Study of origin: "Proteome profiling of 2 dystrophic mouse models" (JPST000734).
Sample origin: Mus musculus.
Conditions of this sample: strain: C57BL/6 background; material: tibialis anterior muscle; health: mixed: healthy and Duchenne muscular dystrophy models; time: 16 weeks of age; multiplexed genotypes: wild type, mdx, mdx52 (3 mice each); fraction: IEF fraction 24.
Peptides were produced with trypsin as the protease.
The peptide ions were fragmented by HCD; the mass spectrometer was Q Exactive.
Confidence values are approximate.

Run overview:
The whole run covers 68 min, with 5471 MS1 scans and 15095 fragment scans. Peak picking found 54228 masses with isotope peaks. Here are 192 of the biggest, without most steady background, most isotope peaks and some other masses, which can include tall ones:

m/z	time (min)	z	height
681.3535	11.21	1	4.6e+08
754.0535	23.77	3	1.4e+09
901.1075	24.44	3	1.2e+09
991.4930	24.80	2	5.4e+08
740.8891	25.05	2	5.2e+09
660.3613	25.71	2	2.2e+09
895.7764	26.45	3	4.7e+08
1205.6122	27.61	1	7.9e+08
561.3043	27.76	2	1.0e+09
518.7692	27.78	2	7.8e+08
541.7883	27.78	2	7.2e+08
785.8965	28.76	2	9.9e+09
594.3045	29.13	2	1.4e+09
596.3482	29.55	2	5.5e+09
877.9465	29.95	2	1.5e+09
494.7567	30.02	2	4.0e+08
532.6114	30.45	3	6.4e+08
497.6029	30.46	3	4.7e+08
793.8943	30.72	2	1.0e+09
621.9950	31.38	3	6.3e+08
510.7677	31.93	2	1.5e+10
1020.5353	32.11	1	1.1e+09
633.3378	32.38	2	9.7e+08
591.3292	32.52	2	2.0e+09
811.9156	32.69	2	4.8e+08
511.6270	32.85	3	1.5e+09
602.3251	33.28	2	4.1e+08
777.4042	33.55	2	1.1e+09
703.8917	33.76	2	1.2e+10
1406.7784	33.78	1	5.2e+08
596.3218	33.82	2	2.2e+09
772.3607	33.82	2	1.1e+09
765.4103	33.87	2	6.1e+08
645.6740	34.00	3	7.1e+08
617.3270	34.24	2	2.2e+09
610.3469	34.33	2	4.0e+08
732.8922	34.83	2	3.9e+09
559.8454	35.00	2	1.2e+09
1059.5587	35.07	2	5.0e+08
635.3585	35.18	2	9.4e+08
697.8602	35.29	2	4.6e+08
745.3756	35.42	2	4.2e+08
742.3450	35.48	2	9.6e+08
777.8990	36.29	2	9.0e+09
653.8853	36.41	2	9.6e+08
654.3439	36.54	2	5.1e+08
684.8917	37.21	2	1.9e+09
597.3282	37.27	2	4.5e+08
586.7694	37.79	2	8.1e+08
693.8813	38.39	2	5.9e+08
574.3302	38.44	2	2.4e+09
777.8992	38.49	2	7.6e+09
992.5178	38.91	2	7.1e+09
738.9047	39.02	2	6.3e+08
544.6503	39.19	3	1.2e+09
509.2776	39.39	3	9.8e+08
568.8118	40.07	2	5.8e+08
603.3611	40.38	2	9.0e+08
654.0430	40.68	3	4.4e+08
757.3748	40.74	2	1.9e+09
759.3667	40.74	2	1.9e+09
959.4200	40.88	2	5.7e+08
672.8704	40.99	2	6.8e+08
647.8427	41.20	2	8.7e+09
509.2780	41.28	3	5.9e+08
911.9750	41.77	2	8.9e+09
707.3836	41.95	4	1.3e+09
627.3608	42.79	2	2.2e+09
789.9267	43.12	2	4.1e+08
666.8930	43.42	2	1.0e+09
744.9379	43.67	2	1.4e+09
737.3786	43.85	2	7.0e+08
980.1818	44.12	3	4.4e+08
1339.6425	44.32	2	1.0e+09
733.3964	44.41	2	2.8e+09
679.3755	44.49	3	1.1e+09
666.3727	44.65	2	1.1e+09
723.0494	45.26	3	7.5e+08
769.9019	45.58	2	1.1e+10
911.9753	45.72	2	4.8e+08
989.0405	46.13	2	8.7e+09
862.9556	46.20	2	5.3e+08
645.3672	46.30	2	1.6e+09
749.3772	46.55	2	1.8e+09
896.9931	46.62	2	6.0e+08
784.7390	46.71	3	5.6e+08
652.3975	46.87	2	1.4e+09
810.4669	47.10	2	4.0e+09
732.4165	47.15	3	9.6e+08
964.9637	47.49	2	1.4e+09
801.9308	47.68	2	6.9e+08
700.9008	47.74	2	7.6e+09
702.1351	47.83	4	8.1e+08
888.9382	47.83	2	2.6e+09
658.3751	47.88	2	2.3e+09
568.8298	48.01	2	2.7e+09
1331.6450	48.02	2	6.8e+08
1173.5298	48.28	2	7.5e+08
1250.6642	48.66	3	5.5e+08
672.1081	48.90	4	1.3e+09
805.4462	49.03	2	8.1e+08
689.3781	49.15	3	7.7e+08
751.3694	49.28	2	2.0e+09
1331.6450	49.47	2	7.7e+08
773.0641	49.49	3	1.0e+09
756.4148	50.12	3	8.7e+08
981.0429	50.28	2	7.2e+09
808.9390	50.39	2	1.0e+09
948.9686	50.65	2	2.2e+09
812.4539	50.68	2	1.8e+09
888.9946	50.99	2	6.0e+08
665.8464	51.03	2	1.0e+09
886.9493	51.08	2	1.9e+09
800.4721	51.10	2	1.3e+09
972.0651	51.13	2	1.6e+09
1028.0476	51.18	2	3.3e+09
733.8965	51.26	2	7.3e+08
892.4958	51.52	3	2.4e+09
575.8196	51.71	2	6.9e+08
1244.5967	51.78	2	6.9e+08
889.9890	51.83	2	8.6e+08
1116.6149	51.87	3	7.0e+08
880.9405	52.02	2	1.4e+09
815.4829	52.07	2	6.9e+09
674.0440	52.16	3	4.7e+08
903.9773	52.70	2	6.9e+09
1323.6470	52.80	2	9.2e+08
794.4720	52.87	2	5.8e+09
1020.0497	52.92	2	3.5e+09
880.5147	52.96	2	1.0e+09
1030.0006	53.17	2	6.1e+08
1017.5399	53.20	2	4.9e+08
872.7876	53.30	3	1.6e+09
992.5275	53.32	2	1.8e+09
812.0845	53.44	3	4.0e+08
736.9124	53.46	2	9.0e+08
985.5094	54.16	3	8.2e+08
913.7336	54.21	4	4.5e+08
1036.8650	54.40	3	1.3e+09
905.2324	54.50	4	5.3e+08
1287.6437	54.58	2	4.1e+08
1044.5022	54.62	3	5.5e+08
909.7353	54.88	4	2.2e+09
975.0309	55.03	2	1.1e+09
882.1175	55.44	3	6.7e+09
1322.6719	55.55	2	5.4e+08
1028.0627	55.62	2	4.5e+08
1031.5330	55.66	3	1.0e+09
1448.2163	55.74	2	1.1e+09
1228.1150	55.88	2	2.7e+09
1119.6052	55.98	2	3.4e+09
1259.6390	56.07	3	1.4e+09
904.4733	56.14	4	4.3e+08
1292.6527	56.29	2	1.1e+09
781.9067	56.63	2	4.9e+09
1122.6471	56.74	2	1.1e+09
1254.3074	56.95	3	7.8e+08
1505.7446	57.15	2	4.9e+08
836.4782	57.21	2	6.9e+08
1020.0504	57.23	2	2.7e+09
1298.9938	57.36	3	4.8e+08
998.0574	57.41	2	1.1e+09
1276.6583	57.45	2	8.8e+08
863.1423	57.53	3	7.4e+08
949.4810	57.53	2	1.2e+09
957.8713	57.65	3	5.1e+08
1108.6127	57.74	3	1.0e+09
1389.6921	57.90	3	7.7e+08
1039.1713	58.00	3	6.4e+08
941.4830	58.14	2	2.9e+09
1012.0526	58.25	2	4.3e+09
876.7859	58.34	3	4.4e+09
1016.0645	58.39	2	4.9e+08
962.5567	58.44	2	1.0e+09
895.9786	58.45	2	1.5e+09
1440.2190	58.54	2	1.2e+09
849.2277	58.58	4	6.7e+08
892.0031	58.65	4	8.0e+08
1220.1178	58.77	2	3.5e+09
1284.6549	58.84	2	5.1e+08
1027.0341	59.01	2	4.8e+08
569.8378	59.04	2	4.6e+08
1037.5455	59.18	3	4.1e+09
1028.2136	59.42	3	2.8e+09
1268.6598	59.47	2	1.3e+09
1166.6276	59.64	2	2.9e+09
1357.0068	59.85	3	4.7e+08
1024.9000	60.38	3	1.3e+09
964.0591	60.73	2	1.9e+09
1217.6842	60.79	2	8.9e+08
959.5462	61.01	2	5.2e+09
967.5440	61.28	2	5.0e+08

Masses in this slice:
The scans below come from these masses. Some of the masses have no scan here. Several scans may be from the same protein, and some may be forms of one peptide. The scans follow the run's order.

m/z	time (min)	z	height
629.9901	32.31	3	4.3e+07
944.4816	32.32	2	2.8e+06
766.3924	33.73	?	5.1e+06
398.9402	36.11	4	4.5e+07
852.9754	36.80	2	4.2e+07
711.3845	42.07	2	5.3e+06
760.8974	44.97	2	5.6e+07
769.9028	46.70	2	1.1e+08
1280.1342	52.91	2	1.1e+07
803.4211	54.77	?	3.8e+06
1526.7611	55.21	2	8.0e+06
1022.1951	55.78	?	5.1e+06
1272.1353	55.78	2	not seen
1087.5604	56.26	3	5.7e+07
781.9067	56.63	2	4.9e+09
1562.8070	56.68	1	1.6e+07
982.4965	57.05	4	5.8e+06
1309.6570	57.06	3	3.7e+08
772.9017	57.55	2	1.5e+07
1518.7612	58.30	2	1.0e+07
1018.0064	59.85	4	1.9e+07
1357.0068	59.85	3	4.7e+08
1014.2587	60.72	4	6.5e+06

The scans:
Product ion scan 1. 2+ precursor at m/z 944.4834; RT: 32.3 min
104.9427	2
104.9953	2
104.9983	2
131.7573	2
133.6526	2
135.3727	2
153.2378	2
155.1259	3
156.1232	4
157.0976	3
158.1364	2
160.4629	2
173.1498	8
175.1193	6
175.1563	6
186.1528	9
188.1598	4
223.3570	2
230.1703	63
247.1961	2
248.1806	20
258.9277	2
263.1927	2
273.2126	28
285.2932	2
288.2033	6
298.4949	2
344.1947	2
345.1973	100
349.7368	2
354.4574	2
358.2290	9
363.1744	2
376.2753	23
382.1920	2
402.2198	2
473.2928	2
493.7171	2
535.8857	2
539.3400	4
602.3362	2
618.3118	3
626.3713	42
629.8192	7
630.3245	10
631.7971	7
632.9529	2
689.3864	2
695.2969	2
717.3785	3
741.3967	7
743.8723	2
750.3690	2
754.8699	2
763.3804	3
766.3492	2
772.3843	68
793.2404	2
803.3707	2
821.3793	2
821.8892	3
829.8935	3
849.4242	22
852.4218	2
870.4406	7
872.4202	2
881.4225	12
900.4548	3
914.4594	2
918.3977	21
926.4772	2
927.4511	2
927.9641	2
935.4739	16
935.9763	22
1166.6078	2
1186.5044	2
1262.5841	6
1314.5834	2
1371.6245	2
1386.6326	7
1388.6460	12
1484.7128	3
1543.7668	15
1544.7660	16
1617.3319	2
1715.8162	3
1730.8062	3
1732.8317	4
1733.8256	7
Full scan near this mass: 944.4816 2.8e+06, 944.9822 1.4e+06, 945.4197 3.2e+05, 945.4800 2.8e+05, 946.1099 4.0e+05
Candidate: [+229.1629]-DGVEMTREDSYK[+229.1629]
Confidence: almost certain
What each peak is:
376.2753 → y(1)
539.3400 → y(2)
626.3713 → y(3)
741.3967 → y(4)
870.4406 → y(5)
629.8192 → y(8)++
743.8723 → y(10)++
1543.7668 → y(11)
772.3843 → y(11)++
345.1973 → b(1)
402.2198 → b(2)
630.3245 → b(4)
1262.5841 → b(9)
631.7971 → b(9)++
852.4218 → y(5)-H2O
763.3804 → y(11)-H2O++
473.2928 → a(3)
602.3362 → a(4)
935.4739 → parent-H2O++
157.0976 → internal GV
230.1703 → whole tag
935.9763 → parent-H2O++ iso1
1544.7660 → y(11) iso1

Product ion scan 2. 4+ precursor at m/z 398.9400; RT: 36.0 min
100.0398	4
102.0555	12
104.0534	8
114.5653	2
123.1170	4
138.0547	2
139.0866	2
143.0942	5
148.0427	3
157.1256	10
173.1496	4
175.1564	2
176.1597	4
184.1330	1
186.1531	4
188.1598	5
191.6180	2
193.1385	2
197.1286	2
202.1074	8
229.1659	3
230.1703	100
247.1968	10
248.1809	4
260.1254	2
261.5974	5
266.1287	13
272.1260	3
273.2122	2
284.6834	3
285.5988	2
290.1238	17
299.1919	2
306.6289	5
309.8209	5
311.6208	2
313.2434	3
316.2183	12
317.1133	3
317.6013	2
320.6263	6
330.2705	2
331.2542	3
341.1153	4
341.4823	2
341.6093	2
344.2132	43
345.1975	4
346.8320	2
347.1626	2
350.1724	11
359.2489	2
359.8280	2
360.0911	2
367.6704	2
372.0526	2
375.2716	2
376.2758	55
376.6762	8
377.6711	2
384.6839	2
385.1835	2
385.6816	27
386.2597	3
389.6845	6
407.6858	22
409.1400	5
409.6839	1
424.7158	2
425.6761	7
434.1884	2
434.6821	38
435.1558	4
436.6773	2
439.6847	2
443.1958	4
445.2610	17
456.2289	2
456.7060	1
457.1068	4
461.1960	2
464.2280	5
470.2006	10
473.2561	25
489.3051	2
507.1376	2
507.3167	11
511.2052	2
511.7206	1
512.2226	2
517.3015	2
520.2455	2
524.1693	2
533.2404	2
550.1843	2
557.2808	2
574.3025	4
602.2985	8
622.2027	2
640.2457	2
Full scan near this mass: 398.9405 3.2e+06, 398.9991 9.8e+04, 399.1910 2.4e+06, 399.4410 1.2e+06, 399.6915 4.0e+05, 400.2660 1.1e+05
Candidate: [+229.1629]-NEELDAM[+15.9949]MK[+229.1629] and a calcium ion in place of two protons (+37.947 Da), position not fixed by the fragments
Confidence: highly likely
What each peak is:
376.2758 → y(1)
507.3167 → y(2)
344.2132 → b(1)
511.2052 → b(2)
640.2457 → b(3)
359.2489 → y(1)-NH3
489.3051 → y(2)-H2O
316.2183 → a(1)
102.0555 → Imm-E
104.0534 → Imm-M
230.1703 → whole tag

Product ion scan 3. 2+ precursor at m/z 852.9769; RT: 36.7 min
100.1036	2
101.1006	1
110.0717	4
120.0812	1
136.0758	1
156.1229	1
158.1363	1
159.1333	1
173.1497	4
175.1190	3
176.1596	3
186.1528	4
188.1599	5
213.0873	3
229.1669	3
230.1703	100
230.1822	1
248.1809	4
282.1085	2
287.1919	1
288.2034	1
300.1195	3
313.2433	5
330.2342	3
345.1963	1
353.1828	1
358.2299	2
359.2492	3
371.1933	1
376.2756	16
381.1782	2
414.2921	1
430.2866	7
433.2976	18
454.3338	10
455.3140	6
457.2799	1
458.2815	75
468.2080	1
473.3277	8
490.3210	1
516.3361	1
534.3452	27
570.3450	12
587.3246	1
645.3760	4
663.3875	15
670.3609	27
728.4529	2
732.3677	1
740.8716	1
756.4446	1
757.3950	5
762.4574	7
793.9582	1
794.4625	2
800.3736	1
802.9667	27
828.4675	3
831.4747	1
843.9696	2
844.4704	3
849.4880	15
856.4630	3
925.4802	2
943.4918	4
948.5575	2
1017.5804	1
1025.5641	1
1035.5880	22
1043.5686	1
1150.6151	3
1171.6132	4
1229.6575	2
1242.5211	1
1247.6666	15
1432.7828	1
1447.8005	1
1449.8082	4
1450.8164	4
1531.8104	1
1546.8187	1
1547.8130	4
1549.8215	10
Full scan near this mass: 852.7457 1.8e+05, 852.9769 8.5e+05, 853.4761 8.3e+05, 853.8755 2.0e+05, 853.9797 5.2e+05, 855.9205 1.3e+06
Candidate: [+229.1629]-K[+100.0160]PDSVSVETGK[+229.1629]
Confidence: highly likely
What each peak is:
376.2756 → y(1)
433.2976 → y(2)
534.3452 → y(3)
663.3875 → y(4)
762.4574 → y(5)
849.4880 → y(6)
948.5575 → y(7)
1035.5880 → y(8)
1150.6151 → y(9)
1247.6666 → y(10)
458.2815 → b(1)
670.3609 → b(3)
757.3950 → b(4)
856.4630 → b(5)
943.4918 → b(6)
1171.6132 → b(8)
359.2492 → y(1)-NH3
516.3361 → y(3)-H2O
645.3760 → y(4)-H2O
831.4747 → y(6)-H2O
1017.5804 → y(8)-H2O
1229.6575 → y(10)-H2O
925.4802 → b(6)-H2O
430.2866 → a(1)
828.4675 → a(5)
843.9696 → parent-H2O++
213.0873 → internal PD
282.1085 → internal PDS-H2O
300.1195 → internal PDS
230.1703 → whole tag
844.4704 → parent-H2O++ iso1

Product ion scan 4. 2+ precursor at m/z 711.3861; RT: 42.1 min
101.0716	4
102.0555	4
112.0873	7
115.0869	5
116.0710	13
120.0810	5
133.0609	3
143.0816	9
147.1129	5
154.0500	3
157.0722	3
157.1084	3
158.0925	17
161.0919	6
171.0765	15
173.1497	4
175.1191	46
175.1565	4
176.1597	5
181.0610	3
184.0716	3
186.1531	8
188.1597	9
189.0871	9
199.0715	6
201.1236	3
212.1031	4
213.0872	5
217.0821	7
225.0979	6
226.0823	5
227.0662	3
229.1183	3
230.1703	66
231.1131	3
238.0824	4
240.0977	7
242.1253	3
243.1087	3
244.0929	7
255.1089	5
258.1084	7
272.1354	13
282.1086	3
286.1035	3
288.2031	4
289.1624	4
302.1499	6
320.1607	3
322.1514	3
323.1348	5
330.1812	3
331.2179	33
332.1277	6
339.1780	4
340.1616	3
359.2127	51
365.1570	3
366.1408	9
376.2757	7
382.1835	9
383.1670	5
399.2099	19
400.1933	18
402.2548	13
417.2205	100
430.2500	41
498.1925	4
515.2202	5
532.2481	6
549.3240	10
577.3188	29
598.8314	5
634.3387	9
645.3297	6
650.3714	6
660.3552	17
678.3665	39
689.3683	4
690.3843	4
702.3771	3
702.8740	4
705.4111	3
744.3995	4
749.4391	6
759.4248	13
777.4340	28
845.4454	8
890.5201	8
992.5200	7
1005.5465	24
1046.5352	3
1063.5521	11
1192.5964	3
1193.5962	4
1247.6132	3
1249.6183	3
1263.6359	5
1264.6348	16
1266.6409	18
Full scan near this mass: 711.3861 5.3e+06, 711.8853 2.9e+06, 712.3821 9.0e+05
Candidate: [+229.1629]-EAFTVIDQNR
Confidence: almost certain
What each peak is:
175.1191 → y(1)
289.1624 → y(2)
417.2205 → y(3)
532.2481 → y(4)
645.3297 → y(5)
744.3995 → y(6)
845.4454 → y(7)
992.5200 → y(8)
1063.5521 → y(9)
359.2127 → b(1)
430.2500 → b(2)
577.3188 → b(3)
678.3665 → b(4)
777.4340 → b(5)
890.5201 → b(6)
1005.5465 → b(7)
157.1084 → y(1)-H2O
158.0925 → y(1)-NH3
272.1354 → y(2)-NH3
399.2099 → y(3)-H2O
400.1933 → y(3)-NH3
515.2202 → y(4)-NH3
1046.5352 → y(9)-NH3
660.3552 → b(4)-H2O
759.4248 → b(5)-H2O
331.2179 → a(1)
402.2548 → a(2)
549.3240 → a(3)
650.3714 → a(4)
749.4391 → a(5)
702.3771 → parent-H2O++
702.8740 → parent-NH3++
201.1236 → internal TV
229.1183 → internal ID
243.1087 → internal QN
244.0929 → internal DQ
302.1499 → internal AFT-H2O
320.1607 → internal AFT
101.0716 → Imm-Q
102.0555 → Imm-E
112.0873 → Imm-R-NH3
120.0810 → Imm-F
230.1703 → whole tag

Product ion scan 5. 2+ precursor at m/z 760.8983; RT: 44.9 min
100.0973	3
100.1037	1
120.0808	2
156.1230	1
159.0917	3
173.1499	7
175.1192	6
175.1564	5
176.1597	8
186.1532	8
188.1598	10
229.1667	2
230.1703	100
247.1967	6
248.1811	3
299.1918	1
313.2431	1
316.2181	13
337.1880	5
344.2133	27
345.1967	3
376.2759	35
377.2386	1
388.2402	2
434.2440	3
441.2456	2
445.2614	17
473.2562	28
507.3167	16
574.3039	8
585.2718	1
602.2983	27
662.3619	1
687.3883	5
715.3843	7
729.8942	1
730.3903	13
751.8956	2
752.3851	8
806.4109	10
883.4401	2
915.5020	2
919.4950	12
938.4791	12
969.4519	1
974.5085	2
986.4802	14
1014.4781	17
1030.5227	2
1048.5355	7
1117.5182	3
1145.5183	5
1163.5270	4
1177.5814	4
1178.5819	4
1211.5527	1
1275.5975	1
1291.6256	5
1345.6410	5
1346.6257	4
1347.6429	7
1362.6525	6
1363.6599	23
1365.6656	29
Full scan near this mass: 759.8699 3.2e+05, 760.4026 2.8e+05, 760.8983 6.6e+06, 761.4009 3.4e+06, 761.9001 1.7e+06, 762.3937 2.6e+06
Relative to scan 2, this peptide measures about 71.95 Da lighter. The peaks in common include scan 2's b(1), y(1) and y(2).
Candidate: [+229.1629]-NEELD[-18.0106]AMMK[+229.1629]
Confidence: highly likely
What each peak is:
376.2759 → y(1)
507.3167 → y(2)
806.4109 → y(5)
919.4950 → y(6)
1048.5355 → y(7)
1177.5814 → y(8)
344.2133 → b(1)
473.2562 → b(2)
602.2983 → b(3)
715.3843 → b(4)
883.4401 → b(6)
1014.4781 → b(7)
1145.5183 → b(8)
1030.5227 → y(7)-H2O
585.2718 → b(3)-NH3
316.2181 → a(1)
445.2614 → a(2)
574.3039 → a(3)
687.3883 → a(4)
986.4802 → a(7)
1117.5182 → a(8)
751.8956 → parent-H2O++
752.3851 → parent-NH3++
230.1703 → whole tag
1178.5819 → y(8) iso1

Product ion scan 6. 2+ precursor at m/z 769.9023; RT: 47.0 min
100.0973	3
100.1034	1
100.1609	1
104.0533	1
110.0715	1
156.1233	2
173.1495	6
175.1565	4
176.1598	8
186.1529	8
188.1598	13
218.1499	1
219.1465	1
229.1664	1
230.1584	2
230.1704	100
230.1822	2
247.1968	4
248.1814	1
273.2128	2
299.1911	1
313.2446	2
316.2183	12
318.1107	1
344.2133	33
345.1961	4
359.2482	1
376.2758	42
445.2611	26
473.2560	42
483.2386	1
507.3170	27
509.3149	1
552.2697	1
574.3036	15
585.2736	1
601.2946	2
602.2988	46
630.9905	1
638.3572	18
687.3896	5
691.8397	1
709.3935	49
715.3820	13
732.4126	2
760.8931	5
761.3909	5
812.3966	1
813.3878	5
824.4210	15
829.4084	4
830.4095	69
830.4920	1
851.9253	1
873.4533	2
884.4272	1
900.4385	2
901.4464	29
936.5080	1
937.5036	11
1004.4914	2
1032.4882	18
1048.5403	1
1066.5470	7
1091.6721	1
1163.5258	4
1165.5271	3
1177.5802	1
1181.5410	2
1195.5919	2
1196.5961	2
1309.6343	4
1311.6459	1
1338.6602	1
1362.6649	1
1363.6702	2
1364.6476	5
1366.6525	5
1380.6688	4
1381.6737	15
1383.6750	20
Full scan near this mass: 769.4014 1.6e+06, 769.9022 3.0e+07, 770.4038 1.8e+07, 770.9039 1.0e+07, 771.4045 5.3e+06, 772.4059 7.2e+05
Compared with scan 5, this peptide measures about 18.01 Da heavier. The peaks in common include that scan's b(1), b(2), b(3), b(4), y(1) and y(2). Moved by the same mass: that scan's b(6) to 901.4464, b(7) to 1032.4882, b(8) to 1163.5258, y(5) to 824.4210, y(6) to 937.5036.
Candidate: [+229.1629]-NEELDAMMK[+229.1629]
Confidence: almost certain
What each peak is:
376.2758 → y(1)
507.3170 → y(2)
638.3572 → y(3)
709.3935 → y(4)
824.4210 → y(5)
937.5036 → y(6)
1066.5470 → y(7)
1195.5919 → y(8)
344.2133 → b(1)
473.2560 → b(2)
602.2988 → b(3)
715.3820 → b(4)
830.4095 → b(5)
901.4464 → b(6)
1032.4882 → b(7)
1163.5258 → b(8)
359.2482 → y(1)-NH3
1048.5403 → y(7)-H2O
1177.5802 → y(8)-H2O
585.2736 → b(3)-NH3
812.3966 → b(5)-H2O
813.3878 → b(5)-NH3
884.4272 → b(6)-NH3
316.2183 → a(1)
445.2611 → a(2)
574.3036 → a(3)
687.3896 → a(4)
873.4533 → a(6)
1004.4914 → a(7)
760.8931 → parent-H2O++
761.3909 → parent-NH3++
318.1107 → internal DAM
104.0533 → Imm-M
230.1704 → whole tag
1196.5961 → y(8) iso1

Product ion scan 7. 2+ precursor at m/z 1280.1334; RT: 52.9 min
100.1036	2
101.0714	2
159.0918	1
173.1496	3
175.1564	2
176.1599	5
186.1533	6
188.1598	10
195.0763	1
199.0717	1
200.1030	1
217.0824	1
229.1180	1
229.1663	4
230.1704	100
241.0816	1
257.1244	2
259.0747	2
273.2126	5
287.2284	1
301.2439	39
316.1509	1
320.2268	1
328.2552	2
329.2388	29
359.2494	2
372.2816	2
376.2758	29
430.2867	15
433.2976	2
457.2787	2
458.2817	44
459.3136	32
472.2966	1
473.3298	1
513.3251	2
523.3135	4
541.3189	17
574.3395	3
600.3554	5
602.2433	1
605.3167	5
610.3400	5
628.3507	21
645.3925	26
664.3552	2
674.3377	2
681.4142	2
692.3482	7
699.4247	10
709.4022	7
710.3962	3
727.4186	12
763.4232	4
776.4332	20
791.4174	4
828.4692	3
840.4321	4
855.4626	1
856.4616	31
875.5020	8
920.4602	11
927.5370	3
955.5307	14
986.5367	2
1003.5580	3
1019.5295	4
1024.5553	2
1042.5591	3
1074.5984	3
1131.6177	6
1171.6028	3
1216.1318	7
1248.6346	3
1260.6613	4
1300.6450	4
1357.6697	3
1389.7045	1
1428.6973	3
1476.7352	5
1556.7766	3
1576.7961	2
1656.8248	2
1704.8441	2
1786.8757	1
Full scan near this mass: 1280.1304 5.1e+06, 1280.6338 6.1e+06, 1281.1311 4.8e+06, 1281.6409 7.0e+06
Candidate: [+229.1629]-VEM[+15.9949]SVEVSEEGAQVMWM[+15.9949]K[+229.1629]
Confidence: almost certain
What each peak is:
376.2758 → y(1)
523.3135 → y(2)
840.4321 → y(4)
329.2388 → b(1)
458.2817 → b(2)
605.3167 → b(3)
692.3482 → b(4)
791.4174 → b(5)
920.4602 → b(6)
1019.5295 → b(7)
359.2494 → y(1)-NH3
459.3136 → y(2)-CH4SO
645.3925 → y(3)-CH4SO
776.4332 → y(4)-CH4SO
875.5020 → y(5)-CH4SO
1003.5580 → y(6)-CH4SO
1074.5984 → y(7)-CH4SO
1131.6177 → y(8)-CH4SO
1260.6613 → y(9)-CH4SO
1389.7045 → y(10)-CH4SO
1476.7352 → y(11)-CH4SO
1704.8441 → y(13)-CH4SO
541.3189 → b(3)-CH4SO
628.3507 → b(4)-CH4SO
674.3377 → b(4)-H2O
727.4186 → b(5)-CH4SO
856.4616 → b(6)-CH4SO
955.5307 → b(7)-CH4SO
1042.5591 → b(8)-CH4SO
1171.6028 → b(9)-CH4SO
1300.6450 → b(10)-CH4SO
1357.6697 → b(11)-CH4SO
1428.6973 → b(12)-CH4SO
1786.8757 → b(15)-CH4SO
301.2439 → a(1)
430.2867 → a(2)
664.3552 → a(4)
763.4232 → a(5)
257.1244 → internal GAQ
316.1509 → internal SVE
101.0714 → Imm-Q
159.0918 → Imm-W
230.1704 → whole tag

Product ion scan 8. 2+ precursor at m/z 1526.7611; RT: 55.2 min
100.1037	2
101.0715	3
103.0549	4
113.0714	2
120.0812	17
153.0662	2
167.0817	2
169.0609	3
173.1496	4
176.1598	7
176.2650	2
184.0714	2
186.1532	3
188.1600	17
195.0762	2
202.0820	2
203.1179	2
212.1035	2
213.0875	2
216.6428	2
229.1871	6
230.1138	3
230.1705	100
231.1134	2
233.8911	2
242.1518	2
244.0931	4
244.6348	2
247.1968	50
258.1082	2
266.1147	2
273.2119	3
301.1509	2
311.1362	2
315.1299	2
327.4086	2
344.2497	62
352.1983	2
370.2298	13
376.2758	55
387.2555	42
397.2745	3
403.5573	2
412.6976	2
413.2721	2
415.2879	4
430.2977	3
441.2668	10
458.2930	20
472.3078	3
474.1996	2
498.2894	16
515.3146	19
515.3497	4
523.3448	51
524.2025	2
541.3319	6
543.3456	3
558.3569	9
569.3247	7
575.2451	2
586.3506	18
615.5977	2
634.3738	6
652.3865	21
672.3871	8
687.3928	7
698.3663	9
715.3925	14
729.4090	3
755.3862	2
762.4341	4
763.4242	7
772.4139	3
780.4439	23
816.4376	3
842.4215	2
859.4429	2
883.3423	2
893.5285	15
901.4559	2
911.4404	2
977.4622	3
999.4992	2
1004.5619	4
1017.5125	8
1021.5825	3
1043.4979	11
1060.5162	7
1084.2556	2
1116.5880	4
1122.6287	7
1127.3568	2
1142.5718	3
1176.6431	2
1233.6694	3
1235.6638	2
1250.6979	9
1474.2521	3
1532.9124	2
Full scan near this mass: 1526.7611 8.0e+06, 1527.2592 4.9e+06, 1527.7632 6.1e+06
Candidate: [+229.1629]-R[+0.9840]AGAEGSSNVFSM[+15.9949]FDQTQIQEFK[+229.1629]
Confidence: highly likely
What each peak is:
376.2758 → y(1)
523.3448 → y(2)
652.3865 → y(3)
780.4439 → y(4)
893.5285 → y(5)
1021.5825 → y(6)
1122.6287 → y(7)
1250.6979 → y(8)
387.2555 → b(1)
458.2930 → b(2)
515.3146 → b(3)
586.3506 → b(4)
715.3925 → b(5)
772.4139 → b(6)
859.4429 → b(7)
1060.5162 → b(9)
634.3738 → y(3)-H2O
762.4341 → y(4)-H2O
763.4242 → y(4)-NH3
1004.5619 → y(6)-NH3
1233.6694 → y(8)-NH3
441.2668 → b(2)-NH3
498.2894 → b(3)-NH3
569.3247 → b(4)-NH3
698.3663 → b(5)-NH3
755.3862 → b(6)-NH3
842.4215 → b(7)-NH3
1043.4979 → b(9)-NH3
1142.5718 → b(10)-NH3
430.2977 → a(2)
558.3569 → a(4)
184.0714 → internal SN-H2O
202.0820 → internal SN
212.1035 → internal QT-H2O
230.1138 → internal QT
242.1518 → internal QI
244.0931 → internal DQ
258.1082 → internal QE
301.1509 → internal SNV
315.1299 → internal GAEG
101.0715 → Imm-Q
120.0812 → Imm-F
230.1705 → whole tag

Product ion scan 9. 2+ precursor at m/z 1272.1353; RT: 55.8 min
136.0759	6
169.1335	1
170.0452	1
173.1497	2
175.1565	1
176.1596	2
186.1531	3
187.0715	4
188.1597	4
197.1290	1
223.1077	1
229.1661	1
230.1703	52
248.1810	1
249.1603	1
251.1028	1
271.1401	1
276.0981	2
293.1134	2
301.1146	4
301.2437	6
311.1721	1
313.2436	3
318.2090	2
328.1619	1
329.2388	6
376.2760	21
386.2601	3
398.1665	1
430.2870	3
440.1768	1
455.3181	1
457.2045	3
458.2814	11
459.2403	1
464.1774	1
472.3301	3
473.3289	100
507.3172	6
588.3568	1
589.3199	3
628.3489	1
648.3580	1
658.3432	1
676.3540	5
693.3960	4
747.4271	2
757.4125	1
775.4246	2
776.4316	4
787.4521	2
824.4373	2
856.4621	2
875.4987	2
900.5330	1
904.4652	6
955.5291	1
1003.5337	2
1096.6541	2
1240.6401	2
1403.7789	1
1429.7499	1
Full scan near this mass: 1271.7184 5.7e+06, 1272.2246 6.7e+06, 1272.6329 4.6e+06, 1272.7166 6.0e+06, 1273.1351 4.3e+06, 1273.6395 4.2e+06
Against scan 7, this peptide measures about 16.00 Da lighter. Recurring here: scan 7's b(1), b(2) and y(1). Shifted by that mass: that scan's b(3) to 589.3199, b(4) to 676.3540, b(5) to 775.4246, b(6) to 904.4652, b(7) to 1003.5337.
Candidate: [+229.1629]-VEMSVEVSEEGAQVM[+15.9949]WMK[+229.1629]
Confidence: almost certain
What each peak is:
376.2760 → y(1)
507.3172 → y(2)
693.3960 → y(3)
329.2388 → b(1)
458.2814 → b(2)
589.3199 → b(3)
676.3540 → b(4)
775.4246 → b(5)
904.4652 → b(6)
1003.5337 → b(7)
776.4316 → y(4)-CH4SO
875.4987 → y(5)-CH4SO
658.3432 → b(4)-H2O
757.4125 → b(5)-H2O
301.2437 → a(1)
430.2870 → a(2)
648.3580 → a(4)
747.4271 → a(5)
230.1703 → whole tag

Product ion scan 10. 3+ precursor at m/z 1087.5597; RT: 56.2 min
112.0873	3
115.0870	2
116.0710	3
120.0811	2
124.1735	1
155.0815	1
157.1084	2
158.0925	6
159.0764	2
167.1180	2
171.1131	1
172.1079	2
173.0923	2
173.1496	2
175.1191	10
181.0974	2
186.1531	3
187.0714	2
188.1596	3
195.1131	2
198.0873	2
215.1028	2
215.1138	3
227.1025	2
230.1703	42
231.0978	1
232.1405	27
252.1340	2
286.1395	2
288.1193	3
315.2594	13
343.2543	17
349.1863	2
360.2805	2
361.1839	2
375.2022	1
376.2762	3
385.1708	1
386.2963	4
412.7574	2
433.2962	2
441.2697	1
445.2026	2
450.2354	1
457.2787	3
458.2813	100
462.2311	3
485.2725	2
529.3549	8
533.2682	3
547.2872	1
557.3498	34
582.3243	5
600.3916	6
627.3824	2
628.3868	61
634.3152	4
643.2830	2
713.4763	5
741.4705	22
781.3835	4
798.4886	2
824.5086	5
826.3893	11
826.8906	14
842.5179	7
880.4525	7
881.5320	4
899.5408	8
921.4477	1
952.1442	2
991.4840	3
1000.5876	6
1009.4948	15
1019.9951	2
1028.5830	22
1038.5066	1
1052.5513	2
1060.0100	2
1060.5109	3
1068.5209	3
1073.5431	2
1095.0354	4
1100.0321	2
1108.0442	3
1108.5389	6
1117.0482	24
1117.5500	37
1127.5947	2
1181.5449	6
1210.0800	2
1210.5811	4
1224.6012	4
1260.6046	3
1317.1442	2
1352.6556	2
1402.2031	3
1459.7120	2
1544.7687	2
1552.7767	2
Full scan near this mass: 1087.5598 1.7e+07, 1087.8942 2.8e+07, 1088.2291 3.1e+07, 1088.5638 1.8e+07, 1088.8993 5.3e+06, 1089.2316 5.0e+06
Candidate: [+229.1629]-LDVAITGEPPPTATW[+31.9898]LRGDEVFTATEGR
Confidence: more likely than not
What each peak is:
175.1191 → y(1)
232.1405 → y(2)
361.1839 → y(3)
181.0974 → y(3)++
462.2311 → y(4)
533.2682 → y(5)
634.3152 → y(6)
781.3835 → y(7)
880.4525 → y(8)
1009.4948 → y(9)
1181.5449 → y(11)
1019.9951 → y(18)++
1068.5209 → y(19)++
1117.0482 → y(20)++
1210.0800 → y(22)++
1260.6046 → y(23)++
1317.1442 → y(24)++
1352.6556 → y(25)++
1402.2031 → y(26)++
1459.7120 → y(27)++
343.2543 → b(1)
458.2813 → b(2)
557.3498 → b(3)
628.3868 → b(4)
741.4705 → b(5)
842.5179 → b(6)
899.5408 → b(7)
1028.5830 → b(8)
157.1084 → y(1)-H2O
158.0925 → y(1)-NH3
215.1138 → y(2)-NH3
445.2026 → y(4)-NH3
991.4840 → y(9)-H2O
826.3893 → y(14)-NH3++
1060.0100 → y(19)-NH3++
1108.0442 → y(20)-H2O++
1108.5389 → y(20)-NH3++
824.5086 → b(6)-H2O
881.5320 → b(7)-H2O
315.2594 → a(1)
529.3549 → a(3)
600.3916 → a(4)
713.4763 → a(5)
1000.5876 → a(8)
155.0815 → internal TA-H2O
159.0764 → internal TG
167.1180 → internal PP-CO
171.1131 → internal VA
173.0923 → internal TA
187.0714 → internal GE
195.1131 → internal PP
215.1028 → internal DV
227.1025 → internal EP
231.0978 → internal TE
286.1395 → internal DVA
288.1193 → internal TGE
385.1708 → internal TGEP
112.0873 → Imm-R-NH3
120.0811 → Imm-F
230.1703 → whole tag
826.8906 → y(14)-NH3++ iso1
1060.5109 → y(19)-NH3++ iso1
1117.5500 → y(20)++ iso1
1210.5811 → y(22)++ iso1

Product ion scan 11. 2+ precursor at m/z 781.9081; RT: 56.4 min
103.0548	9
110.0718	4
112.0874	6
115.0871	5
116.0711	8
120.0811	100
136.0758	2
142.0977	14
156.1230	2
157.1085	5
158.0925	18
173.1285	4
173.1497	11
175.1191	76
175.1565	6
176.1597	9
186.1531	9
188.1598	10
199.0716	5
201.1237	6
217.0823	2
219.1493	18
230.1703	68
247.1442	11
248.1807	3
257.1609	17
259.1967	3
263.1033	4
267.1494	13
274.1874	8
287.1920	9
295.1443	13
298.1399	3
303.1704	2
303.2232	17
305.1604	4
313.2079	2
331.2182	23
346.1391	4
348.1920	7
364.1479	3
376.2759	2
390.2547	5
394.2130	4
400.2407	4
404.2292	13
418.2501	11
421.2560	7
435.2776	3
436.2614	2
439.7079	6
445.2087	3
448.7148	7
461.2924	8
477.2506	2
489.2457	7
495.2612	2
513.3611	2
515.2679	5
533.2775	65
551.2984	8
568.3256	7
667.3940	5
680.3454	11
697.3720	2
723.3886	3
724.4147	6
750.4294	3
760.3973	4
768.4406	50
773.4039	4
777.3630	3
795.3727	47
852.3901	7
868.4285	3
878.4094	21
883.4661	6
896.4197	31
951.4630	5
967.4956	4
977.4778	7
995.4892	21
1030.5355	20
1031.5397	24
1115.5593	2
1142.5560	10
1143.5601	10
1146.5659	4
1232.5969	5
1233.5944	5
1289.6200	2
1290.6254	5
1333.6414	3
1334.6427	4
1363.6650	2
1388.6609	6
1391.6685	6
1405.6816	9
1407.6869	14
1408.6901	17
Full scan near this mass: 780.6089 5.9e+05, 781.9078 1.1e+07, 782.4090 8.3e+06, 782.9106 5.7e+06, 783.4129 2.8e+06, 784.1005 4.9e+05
Candidate: [+229.1629]-TSDFDTVFFVR
Confidence: almost certain
What each peak is:
175.1191 → y(1)
274.1874 → y(2)
421.2560 → y(3)
568.3256 → y(4)
667.3940 → y(5)
768.4406 → y(6)
883.4661 → y(7)
1030.5355 → y(8)
1232.5969 → y(10)
331.2182 → b(1)
418.2501 → b(2)
533.2775 → b(3)
680.3454 → b(4)
795.3727 → b(5)
896.4197 → b(6)
995.4892 → b(7)
1142.5560 → b(8)
1289.6200 → b(9)
157.1085 → y(1)-H2O
158.0925 → y(1)-NH3
257.1609 → y(2)-NH3
404.2292 → y(3)-NH3
551.2984 → y(4)-NH3
750.4294 → y(6)-H2O
400.2407 → b(2)-H2O
515.2679 → b(3)-H2O
777.3630 → b(5)-H2O
878.4094 → b(6)-H2O
977.4778 → b(7)-H2O
303.2232 → a(1)
390.2547 → a(2)
868.4285 → a(6)
967.4956 → a(7)
173.1285 → internal TV-CO
199.0716 → internal DT-H2O
201.1237 → internal TV
217.0823 → internal DT
219.1493 → internal VF-CO
247.1442 → internal VF
263.1033 → internal DF
267.1494 → internal FF-CO
295.1443 → internal FF
346.1391 → internal FDT-H2O
348.1920 → internal TVF
364.1479 → internal FDT
394.2130 → internal VFF
495.2612 → internal TVFF
112.0874 → Imm-R-NH3
120.0811 → Imm-F
230.1703 → whole tag
1031.5397 → y(8) iso1
1143.5601 → b(8) iso1
1233.5944 → y(10) iso1

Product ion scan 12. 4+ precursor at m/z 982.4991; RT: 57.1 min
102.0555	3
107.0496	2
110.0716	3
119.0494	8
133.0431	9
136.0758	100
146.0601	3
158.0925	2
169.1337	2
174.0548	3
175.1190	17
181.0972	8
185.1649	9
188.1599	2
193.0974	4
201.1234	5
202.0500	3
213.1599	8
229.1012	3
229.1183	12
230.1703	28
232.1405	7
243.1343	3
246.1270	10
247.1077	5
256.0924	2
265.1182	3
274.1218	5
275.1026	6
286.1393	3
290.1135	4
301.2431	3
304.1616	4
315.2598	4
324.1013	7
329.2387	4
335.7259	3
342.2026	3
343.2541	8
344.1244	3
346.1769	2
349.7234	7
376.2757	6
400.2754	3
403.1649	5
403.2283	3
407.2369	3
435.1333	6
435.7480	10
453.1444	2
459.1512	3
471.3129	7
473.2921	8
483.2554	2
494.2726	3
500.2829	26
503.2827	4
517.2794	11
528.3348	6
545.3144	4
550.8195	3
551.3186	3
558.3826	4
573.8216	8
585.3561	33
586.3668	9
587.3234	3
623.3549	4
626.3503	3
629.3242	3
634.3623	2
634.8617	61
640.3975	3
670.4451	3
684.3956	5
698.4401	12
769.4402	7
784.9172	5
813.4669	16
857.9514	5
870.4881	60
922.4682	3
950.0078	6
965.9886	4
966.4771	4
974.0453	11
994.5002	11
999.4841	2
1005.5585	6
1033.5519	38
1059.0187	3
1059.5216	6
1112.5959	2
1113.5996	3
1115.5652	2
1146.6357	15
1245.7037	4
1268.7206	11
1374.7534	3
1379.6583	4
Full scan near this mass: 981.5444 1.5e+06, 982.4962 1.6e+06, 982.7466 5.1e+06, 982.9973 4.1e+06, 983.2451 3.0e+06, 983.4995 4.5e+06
Candidate: [+229.1629]-IGAGGIDGYLVEYC[+57.0215]LEGSEEW[+31.9898]VPANK[+229.1629]EPVER
Confidence: highly likely
What each peak is:
175.1190 → y(1)
304.1616 → y(2)
403.2283 → y(3)
500.2829 → y(4)
629.3242 → y(5)
550.8195 → y(7)++
1268.7206 → y(9)
634.8617 → y(9)++
684.3956 → y(10)++
857.9514 → y(12)++
922.4682 → y(13)++
965.9886 → y(14)++
994.5002 → y(15)++
1059.0187 → y(16)++
1115.5652 → y(17)++
343.2541 → b(1)
400.2754 → b(2)
471.3129 → b(3)
528.3348 → b(4)
585.3561 → b(5)
698.4401 → b(6)
813.4669 → b(7)
870.4881 → b(8)
1033.5519 → b(9)
1146.6357 → b(10)
1245.7037 → b(11)
1374.7534 → b(12)
158.0925 → y(1)-NH3
483.2554 → y(4)-NH3
626.3503 → y(9)-NH3++
784.9172 → y(11)-NH3++
315.2598 → a(1)
670.4451 → a(6)
1005.5585 → a(9)
185.1649 → internal LV-CO
201.1234 → internal ID-CO
213.1599 → internal LV
229.1183 → internal ID
243.1343 → internal LE
246.1270 → internal C[+57.0215]L-CO
274.1218 → internal C[+57.0215]L
286.1393 → internal GID
324.1013 → internal YC[+57.0215]
342.2026 → internal LVE
403.1649 → internal C[+57.0215]LE
435.1333 → internal EYC[+57.0215]-H2O
453.1444 → internal EYC[+57.0215]
640.3975 → internal PANK[+229.1629]
769.4402 → internal PANK[+229.1629]E
102.0555 → Imm-E
133.0431 → Imm-C(cam)
136.0758 → Imm-Y
230.1703 → whole tag
551.3186 → y(7)++ iso1
1059.5216 → y(16)++ iso1

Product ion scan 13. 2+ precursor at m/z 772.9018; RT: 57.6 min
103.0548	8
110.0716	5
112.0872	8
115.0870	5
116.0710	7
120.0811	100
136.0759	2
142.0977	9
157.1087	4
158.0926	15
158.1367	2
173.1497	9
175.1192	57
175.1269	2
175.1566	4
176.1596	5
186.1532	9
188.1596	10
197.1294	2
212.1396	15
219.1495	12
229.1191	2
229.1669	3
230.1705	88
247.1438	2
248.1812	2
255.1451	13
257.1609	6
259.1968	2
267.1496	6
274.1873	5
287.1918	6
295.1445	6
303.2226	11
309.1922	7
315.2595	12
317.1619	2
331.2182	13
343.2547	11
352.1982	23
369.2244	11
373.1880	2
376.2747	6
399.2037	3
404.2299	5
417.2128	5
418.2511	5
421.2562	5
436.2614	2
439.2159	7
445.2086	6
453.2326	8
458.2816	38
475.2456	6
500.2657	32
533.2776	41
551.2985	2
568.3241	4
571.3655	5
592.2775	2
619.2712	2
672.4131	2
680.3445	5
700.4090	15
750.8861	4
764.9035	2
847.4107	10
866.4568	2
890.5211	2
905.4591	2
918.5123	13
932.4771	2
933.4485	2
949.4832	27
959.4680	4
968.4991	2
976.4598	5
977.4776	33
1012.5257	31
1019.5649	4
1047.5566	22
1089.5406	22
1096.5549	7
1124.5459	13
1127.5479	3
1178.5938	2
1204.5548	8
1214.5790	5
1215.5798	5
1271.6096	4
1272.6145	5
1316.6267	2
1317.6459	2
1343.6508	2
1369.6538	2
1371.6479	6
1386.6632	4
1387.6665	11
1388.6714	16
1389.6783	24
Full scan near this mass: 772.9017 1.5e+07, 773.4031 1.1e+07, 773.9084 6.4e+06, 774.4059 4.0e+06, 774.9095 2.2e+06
Relative to scan 11, this peptide measures about 18.01 Da lighter. Recurring here: that scan's b(1), b(2), b(3), b(4), y(1), y(2), y(3) and y(4). Shifted by that mass: scan 11's b(7) to 977.4776, b(8) to 1124.5459, b(9) to 1271.6096, y(8) to 1012.5257, y(10) to 1214.5790.
Candidate: [+229.1629]-TSDFD[-18.0106]TVFFVR
Confidence: more likely than not
Not ruled out: [+229.1629]-TSDFDT[-18.0106]VFFVR - less likely
The doubt is over which residue is modified.
What each peak is (best match):
175.1192 → y(1)
274.1873 → y(2)
421.2562 → y(3)
568.3241 → y(4)
1012.5257 → y(8)
1127.5479 → y(9)
1214.5790 → y(10)
331.2182 → b(1)
418.2511 → b(2)
533.2776 → b(3)
680.3445 → b(4)
977.4776 → b(7)
1124.5459 → b(8)
1271.6096 → b(9)
157.1087 → y(1)-H2O
158.0926 → y(1)-NH3
257.1609 → y(2)-NH3
404.2299 → y(3)-NH3
551.2985 → y(4)-NH3
959.4680 → b(7)-H2O
303.2226 → a(1)
949.4832 → a(7)
1096.5549 → a(8)
445.2086 → internal FD[-18.0106]TV
112.0872 → Imm-R-NH3
120.0811 → Imm-F
230.1705 → whole tag
1215.5798 → y(10) iso1
1272.6145 → b(9) iso1

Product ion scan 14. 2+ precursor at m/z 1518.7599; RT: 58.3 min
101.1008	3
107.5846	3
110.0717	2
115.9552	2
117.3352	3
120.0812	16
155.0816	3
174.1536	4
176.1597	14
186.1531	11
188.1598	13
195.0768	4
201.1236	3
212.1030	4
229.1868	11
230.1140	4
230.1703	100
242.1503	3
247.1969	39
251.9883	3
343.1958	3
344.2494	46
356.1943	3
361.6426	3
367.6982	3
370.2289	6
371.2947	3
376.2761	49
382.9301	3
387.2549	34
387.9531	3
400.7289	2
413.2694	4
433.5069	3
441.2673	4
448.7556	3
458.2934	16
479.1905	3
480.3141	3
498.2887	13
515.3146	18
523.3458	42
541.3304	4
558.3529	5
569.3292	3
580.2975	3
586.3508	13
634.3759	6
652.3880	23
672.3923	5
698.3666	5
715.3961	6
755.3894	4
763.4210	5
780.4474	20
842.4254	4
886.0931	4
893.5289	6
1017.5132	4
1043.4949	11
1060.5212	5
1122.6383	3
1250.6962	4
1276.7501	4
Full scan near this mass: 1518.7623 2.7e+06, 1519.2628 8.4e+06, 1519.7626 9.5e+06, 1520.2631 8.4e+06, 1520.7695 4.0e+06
Against scan 8, this peptide measures about 16.00 Da lighter. The peaks in common include scan 8's b(9), y(1), y(2), y(3), y(4), y(5), y(7) and y(8).
Candidate: [+229.1629]-R[+0.9840]AGAEGSSNVFSMFDQTQIQEFK[+229.1629]
Confidence: highly likely
What each peak is:
376.2761 → y(1)
523.3458 → y(2)
652.3880 → y(3)
780.4474 → y(4)
893.5289 → y(5)
1122.6383 → y(7)
1250.6962 → y(8)
387.2549 → b(1)
458.2934 → b(2)
515.3146 → b(3)
586.3508 → b(4)
715.3961 → b(5)
1060.5212 → b(9)
634.3759 → y(3)-H2O
763.4210 → y(4)-NH3
441.2673 → b(2)-NH3
498.2887 → b(3)-NH3
569.3292 → b(4)-NH3
698.3666 → b(5)-NH3
755.3894 → b(6)-NH3
842.4254 → b(7)-NH3
1043.4949 → b(9)-NH3
558.3529 → a(4)
212.1030 → internal QT-H2O
230.1140 → internal QT
242.1503 → internal QI
343.1958 → internal TQI
120.0812 → Imm-F
230.1703 → whole tag

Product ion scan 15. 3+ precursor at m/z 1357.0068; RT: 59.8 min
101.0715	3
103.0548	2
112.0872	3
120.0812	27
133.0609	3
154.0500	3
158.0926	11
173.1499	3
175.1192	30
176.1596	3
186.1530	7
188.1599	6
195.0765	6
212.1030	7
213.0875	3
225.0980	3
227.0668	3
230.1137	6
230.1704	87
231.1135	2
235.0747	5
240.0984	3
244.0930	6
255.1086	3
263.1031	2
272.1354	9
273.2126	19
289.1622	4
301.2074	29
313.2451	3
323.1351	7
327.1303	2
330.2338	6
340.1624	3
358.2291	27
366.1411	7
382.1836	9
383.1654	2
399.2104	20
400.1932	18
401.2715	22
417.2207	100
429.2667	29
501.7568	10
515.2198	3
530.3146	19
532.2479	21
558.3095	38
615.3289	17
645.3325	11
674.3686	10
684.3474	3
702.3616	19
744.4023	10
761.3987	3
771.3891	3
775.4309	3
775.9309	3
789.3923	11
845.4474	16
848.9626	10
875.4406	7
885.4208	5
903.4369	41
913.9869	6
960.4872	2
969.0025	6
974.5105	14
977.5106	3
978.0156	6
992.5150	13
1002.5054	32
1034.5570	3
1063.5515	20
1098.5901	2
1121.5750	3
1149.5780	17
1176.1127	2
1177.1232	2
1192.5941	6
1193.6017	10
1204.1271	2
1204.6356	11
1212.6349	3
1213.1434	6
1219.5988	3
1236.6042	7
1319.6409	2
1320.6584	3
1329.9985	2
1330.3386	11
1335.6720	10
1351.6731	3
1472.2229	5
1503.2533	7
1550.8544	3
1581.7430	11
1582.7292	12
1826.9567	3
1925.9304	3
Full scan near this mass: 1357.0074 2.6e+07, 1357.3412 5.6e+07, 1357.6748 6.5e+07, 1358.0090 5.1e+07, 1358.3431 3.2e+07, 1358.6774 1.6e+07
Relative to scan 4, this peptide measures about 2647.24 Da heavier. The peaks in common include scan 4's y(2), y(3), y(4), y(5), y(6), y(7), y(8) and y(9).
Candidate: [+229.1629]-AGAEGSSNVFSM[+15.9949]FDQTQIQEFK[+229.1629]EAFTVIDQNR
Confidence: almost certain
What each peak is:
175.1192 → y(1)
289.1622 → y(2)
417.2207 → y(3)
532.2479 → y(4)
645.3325 → y(5)
744.4023 → y(6)
845.4474 → y(7)
992.5150 → y(8)
1063.5515 → y(9)
1192.5941 → y(10)
775.4309 → y(11)++
848.9626 → y(12)++
977.5106 → y(14)++
1212.6349 → y(18)++
301.2074 → b(1)
358.2291 → b(2)
429.2667 → b(3)
558.3095 → b(4)
615.3289 → b(5)
702.3616 → b(6)
789.3923 → b(7)
903.4369 → b(8)
1002.5054 → b(9)
1149.5780 → b(10)
1236.6042 → b(11)
158.0926 → y(1)-NH3
272.1354 → y(2)-NH3
399.2104 → y(3)-H2O
400.1932 → y(3)-NH3
515.2198 → y(4)-NH3
974.5105 → y(8)-H2O
969.0025 → y(14)-NH3++
1204.1271 → y(18)-NH3++
684.3474 → b(6)-H2O
771.3891 → b(7)-H2O
885.4208 → b(8)-H2O
1319.6409 → b(12)-CH4SO
1581.7430 → b(14)-CH4SO
273.2126 → a(1)
330.2338 → a(2)
401.2715 → a(3)
530.3146 → a(4)
674.3686 → a(6)
761.3987 → a(7)
875.4406 → a(8)
1121.5750 → a(10)
1335.6720 → parent-CH4SO+++
212.1030 → internal QT-H2O
230.1137 → internal QT
235.0747 → internal SM[+15.9949]
244.0930 → internal DQ
263.1031 → internal FD
101.0715 → Imm-Q
112.0872 → Imm-R-NH3
120.0812 → Imm-F
230.1704 → whole tag
775.9309 → y(11)++ iso1
978.0156 → y(14)++ iso1
1213.1434 → y(18)++ iso1

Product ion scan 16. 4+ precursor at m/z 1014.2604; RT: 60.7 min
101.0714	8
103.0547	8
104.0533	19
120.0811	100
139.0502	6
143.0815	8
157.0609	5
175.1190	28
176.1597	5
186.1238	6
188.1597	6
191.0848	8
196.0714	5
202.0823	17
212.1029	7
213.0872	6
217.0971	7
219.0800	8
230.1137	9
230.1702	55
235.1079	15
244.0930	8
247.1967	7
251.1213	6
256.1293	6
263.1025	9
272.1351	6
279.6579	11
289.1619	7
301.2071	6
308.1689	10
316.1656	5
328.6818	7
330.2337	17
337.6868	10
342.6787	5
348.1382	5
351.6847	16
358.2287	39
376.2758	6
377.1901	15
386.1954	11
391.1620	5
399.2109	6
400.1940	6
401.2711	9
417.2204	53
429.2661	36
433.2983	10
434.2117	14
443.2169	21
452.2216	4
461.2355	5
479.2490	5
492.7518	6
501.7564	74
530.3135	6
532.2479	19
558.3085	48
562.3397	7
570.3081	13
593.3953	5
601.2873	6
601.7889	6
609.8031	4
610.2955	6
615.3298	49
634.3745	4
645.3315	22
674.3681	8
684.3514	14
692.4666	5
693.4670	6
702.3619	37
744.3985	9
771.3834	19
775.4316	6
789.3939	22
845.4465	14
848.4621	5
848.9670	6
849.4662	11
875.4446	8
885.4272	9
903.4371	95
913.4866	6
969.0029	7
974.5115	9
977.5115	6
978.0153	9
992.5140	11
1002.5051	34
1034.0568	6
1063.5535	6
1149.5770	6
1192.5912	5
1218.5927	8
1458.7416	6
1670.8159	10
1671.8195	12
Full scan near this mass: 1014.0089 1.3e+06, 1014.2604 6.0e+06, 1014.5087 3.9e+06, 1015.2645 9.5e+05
Candidate: [+229.1629]-AGAEGSSNVFSMFDQTQIQEFK[+229.1629]EAFTVIDQNR picked at isotope +1
Confidence: almost certain
What each peak is:
175.1190 → y(1)
289.1619 → y(2)
417.2204 → y(3)
532.2479 → y(4)
645.3315 → y(5)
744.3985 → y(6)
845.4465 → y(7)
992.5140 → y(8)
1063.5535 → y(9)
1192.5912 → y(10)
775.4316 → y(11)++
848.9670 → y(12)++
913.4866 → y(13)++
977.5115 → y(14)++
1034.0568 → y(15)++
301.2071 → b(1)
358.2287 → b(2)
429.2661 → b(3)
558.3085 → b(4)
615.3298 → b(5)
702.3619 → b(6)
789.3939 → b(7)
903.4371 → b(8)
1002.5051 → b(9)
1149.5770 → b(10)
272.1351 → y(2)-NH3
399.2109 → y(3)-H2O
400.1940 → y(3)-NH3
974.5115 → y(8)-H2O
969.0029 → y(14)-NH3++
684.3514 → b(6)-H2O
771.3834 → b(7)-H2O
885.4272 → b(8)-H2O
1218.5927 → b(11)-H2O
330.2337 → a(2)
401.2711 → a(3)
530.3135 → a(4)
674.3681 → a(6)
875.4446 → a(8)
191.0848 → internal SM-CO
202.0823 → internal SN
212.1029 → internal QT-H2O
217.0971 → internal FS-H2O
219.0800 → internal SM
230.1137 → internal QT
235.1079 → internal FS
244.0930 → internal DQ
263.1025 → internal FD
391.1620 → internal FDQ
634.3745 → internal EFK[+229.1629]
101.0714 → Imm-Q
104.0533 → Imm-M
120.0811 → Imm-F
230.1702 → whole tag
849.4662 → y(12)++ iso1
978.0153 → y(14)++ iso1

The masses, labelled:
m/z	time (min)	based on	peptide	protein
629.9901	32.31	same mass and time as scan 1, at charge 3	[+229.1629]-DGVEMTREDSYK[+229.1629]	Mybpc2
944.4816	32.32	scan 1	[+229.1629]-DGVEMTREDSYK[+229.1629]	Mybpc2
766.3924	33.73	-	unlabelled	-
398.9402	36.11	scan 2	[+229.1629]-NEELDAM[+15.9949]MK[+229.1629], carrying a calcium ion in place of two protons (+37.947 Da) at an undetermined site	Myl11
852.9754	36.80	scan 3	[+229.1629]-K[+100.0160]PDSVSVETGK[+229.1629]	Mybpc2
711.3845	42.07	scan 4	[+229.1629]-EAFTVIDQNR	Myl11
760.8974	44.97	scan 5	[+229.1629]-NEELD[-18.0106]AMMK[+229.1629]	Myl11
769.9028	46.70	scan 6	[+229.1629]-NEELDAMMK[+229.1629]	Myl11
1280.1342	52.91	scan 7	[+229.1629]-VEM[+15.9949]SVEVSEEGAQVMWM[+15.9949]K[+229.1629]	Mybpc2
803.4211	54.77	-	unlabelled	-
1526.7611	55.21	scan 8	[+229.1629]-R[+0.9840]AGAEGSSNVFSM[+15.9949]FDQTQIQEFK[+229.1629]	Myl11
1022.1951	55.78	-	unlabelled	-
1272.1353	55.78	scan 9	[+229.1629]-VEMSVEVSEEGAQVM[+15.9949]WMK[+229.1629]	Mybpc2
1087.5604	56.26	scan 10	[+229.1629]-LDVAITGEPPPTATW[+31.9898]LRGDEVFTATEGR (uncertain)	Mybpc2, if the peptide is right
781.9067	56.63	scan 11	[+229.1629]-TSDFDTVFFVR	Mybpc2
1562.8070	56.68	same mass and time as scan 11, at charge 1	[+229.1629]-TSDFDTVFFVR	Mybpc2
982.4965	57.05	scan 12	[+229.1629]-IGAGGIDGYLVEYC[+57.0215]LEGSEEW[+31.9898]VPANK[+229.1629]EPVER	Mybpc2
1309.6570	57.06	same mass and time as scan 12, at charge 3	[+229.1629]-IGAGGIDGYLVEYC[+57.0215]LEGSEEW[+31.9898]VPANK[+229.1629]EPVER	Mybpc2
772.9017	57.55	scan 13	[+229.1629]-TSDFD[-18.0106]TVFFVR (site uncertain)	Mybpc2
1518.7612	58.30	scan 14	[+229.1629]-R[+0.9840]AGAEGSSNVFSMFDQTQIQEFK[+229.1629]	Myl11
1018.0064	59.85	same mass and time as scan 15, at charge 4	[+229.1629]-AGAEGSSNVFSM[+15.9949]FDQTQIQEFK[+229.1629]EAFTVIDQNR	Myl11
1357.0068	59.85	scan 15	[+229.1629]-AGAEGSSNVFSM[+15.9949]FDQTQIQEFK[+229.1629]EAFTVIDQNR	Myl11
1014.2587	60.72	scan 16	[+229.1629]-AGAEGSSNVFSMFDQTQIQEFK[+229.1629]EAFTVIDQNR picked at isotope +1	Myl11

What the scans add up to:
- Scans 1, 3, 7, 9, 11, 12 and 13: 5 peptides of Myosin-binding protein C, fast-type (Mybpc2, Q5XKE0). These scans cover residues 53-63, 358-387, 758-788 and 885-895 of its 1136 residues. Scan 10 may belong here too.
- Scans 2, 4, 5, 6, 8, 14, 15 and 16: 4 peptides of Myosin regulatory light chain 11 (Myl11, P97457). These scans cover residues 9-41 and 64-72 of its 169 residues.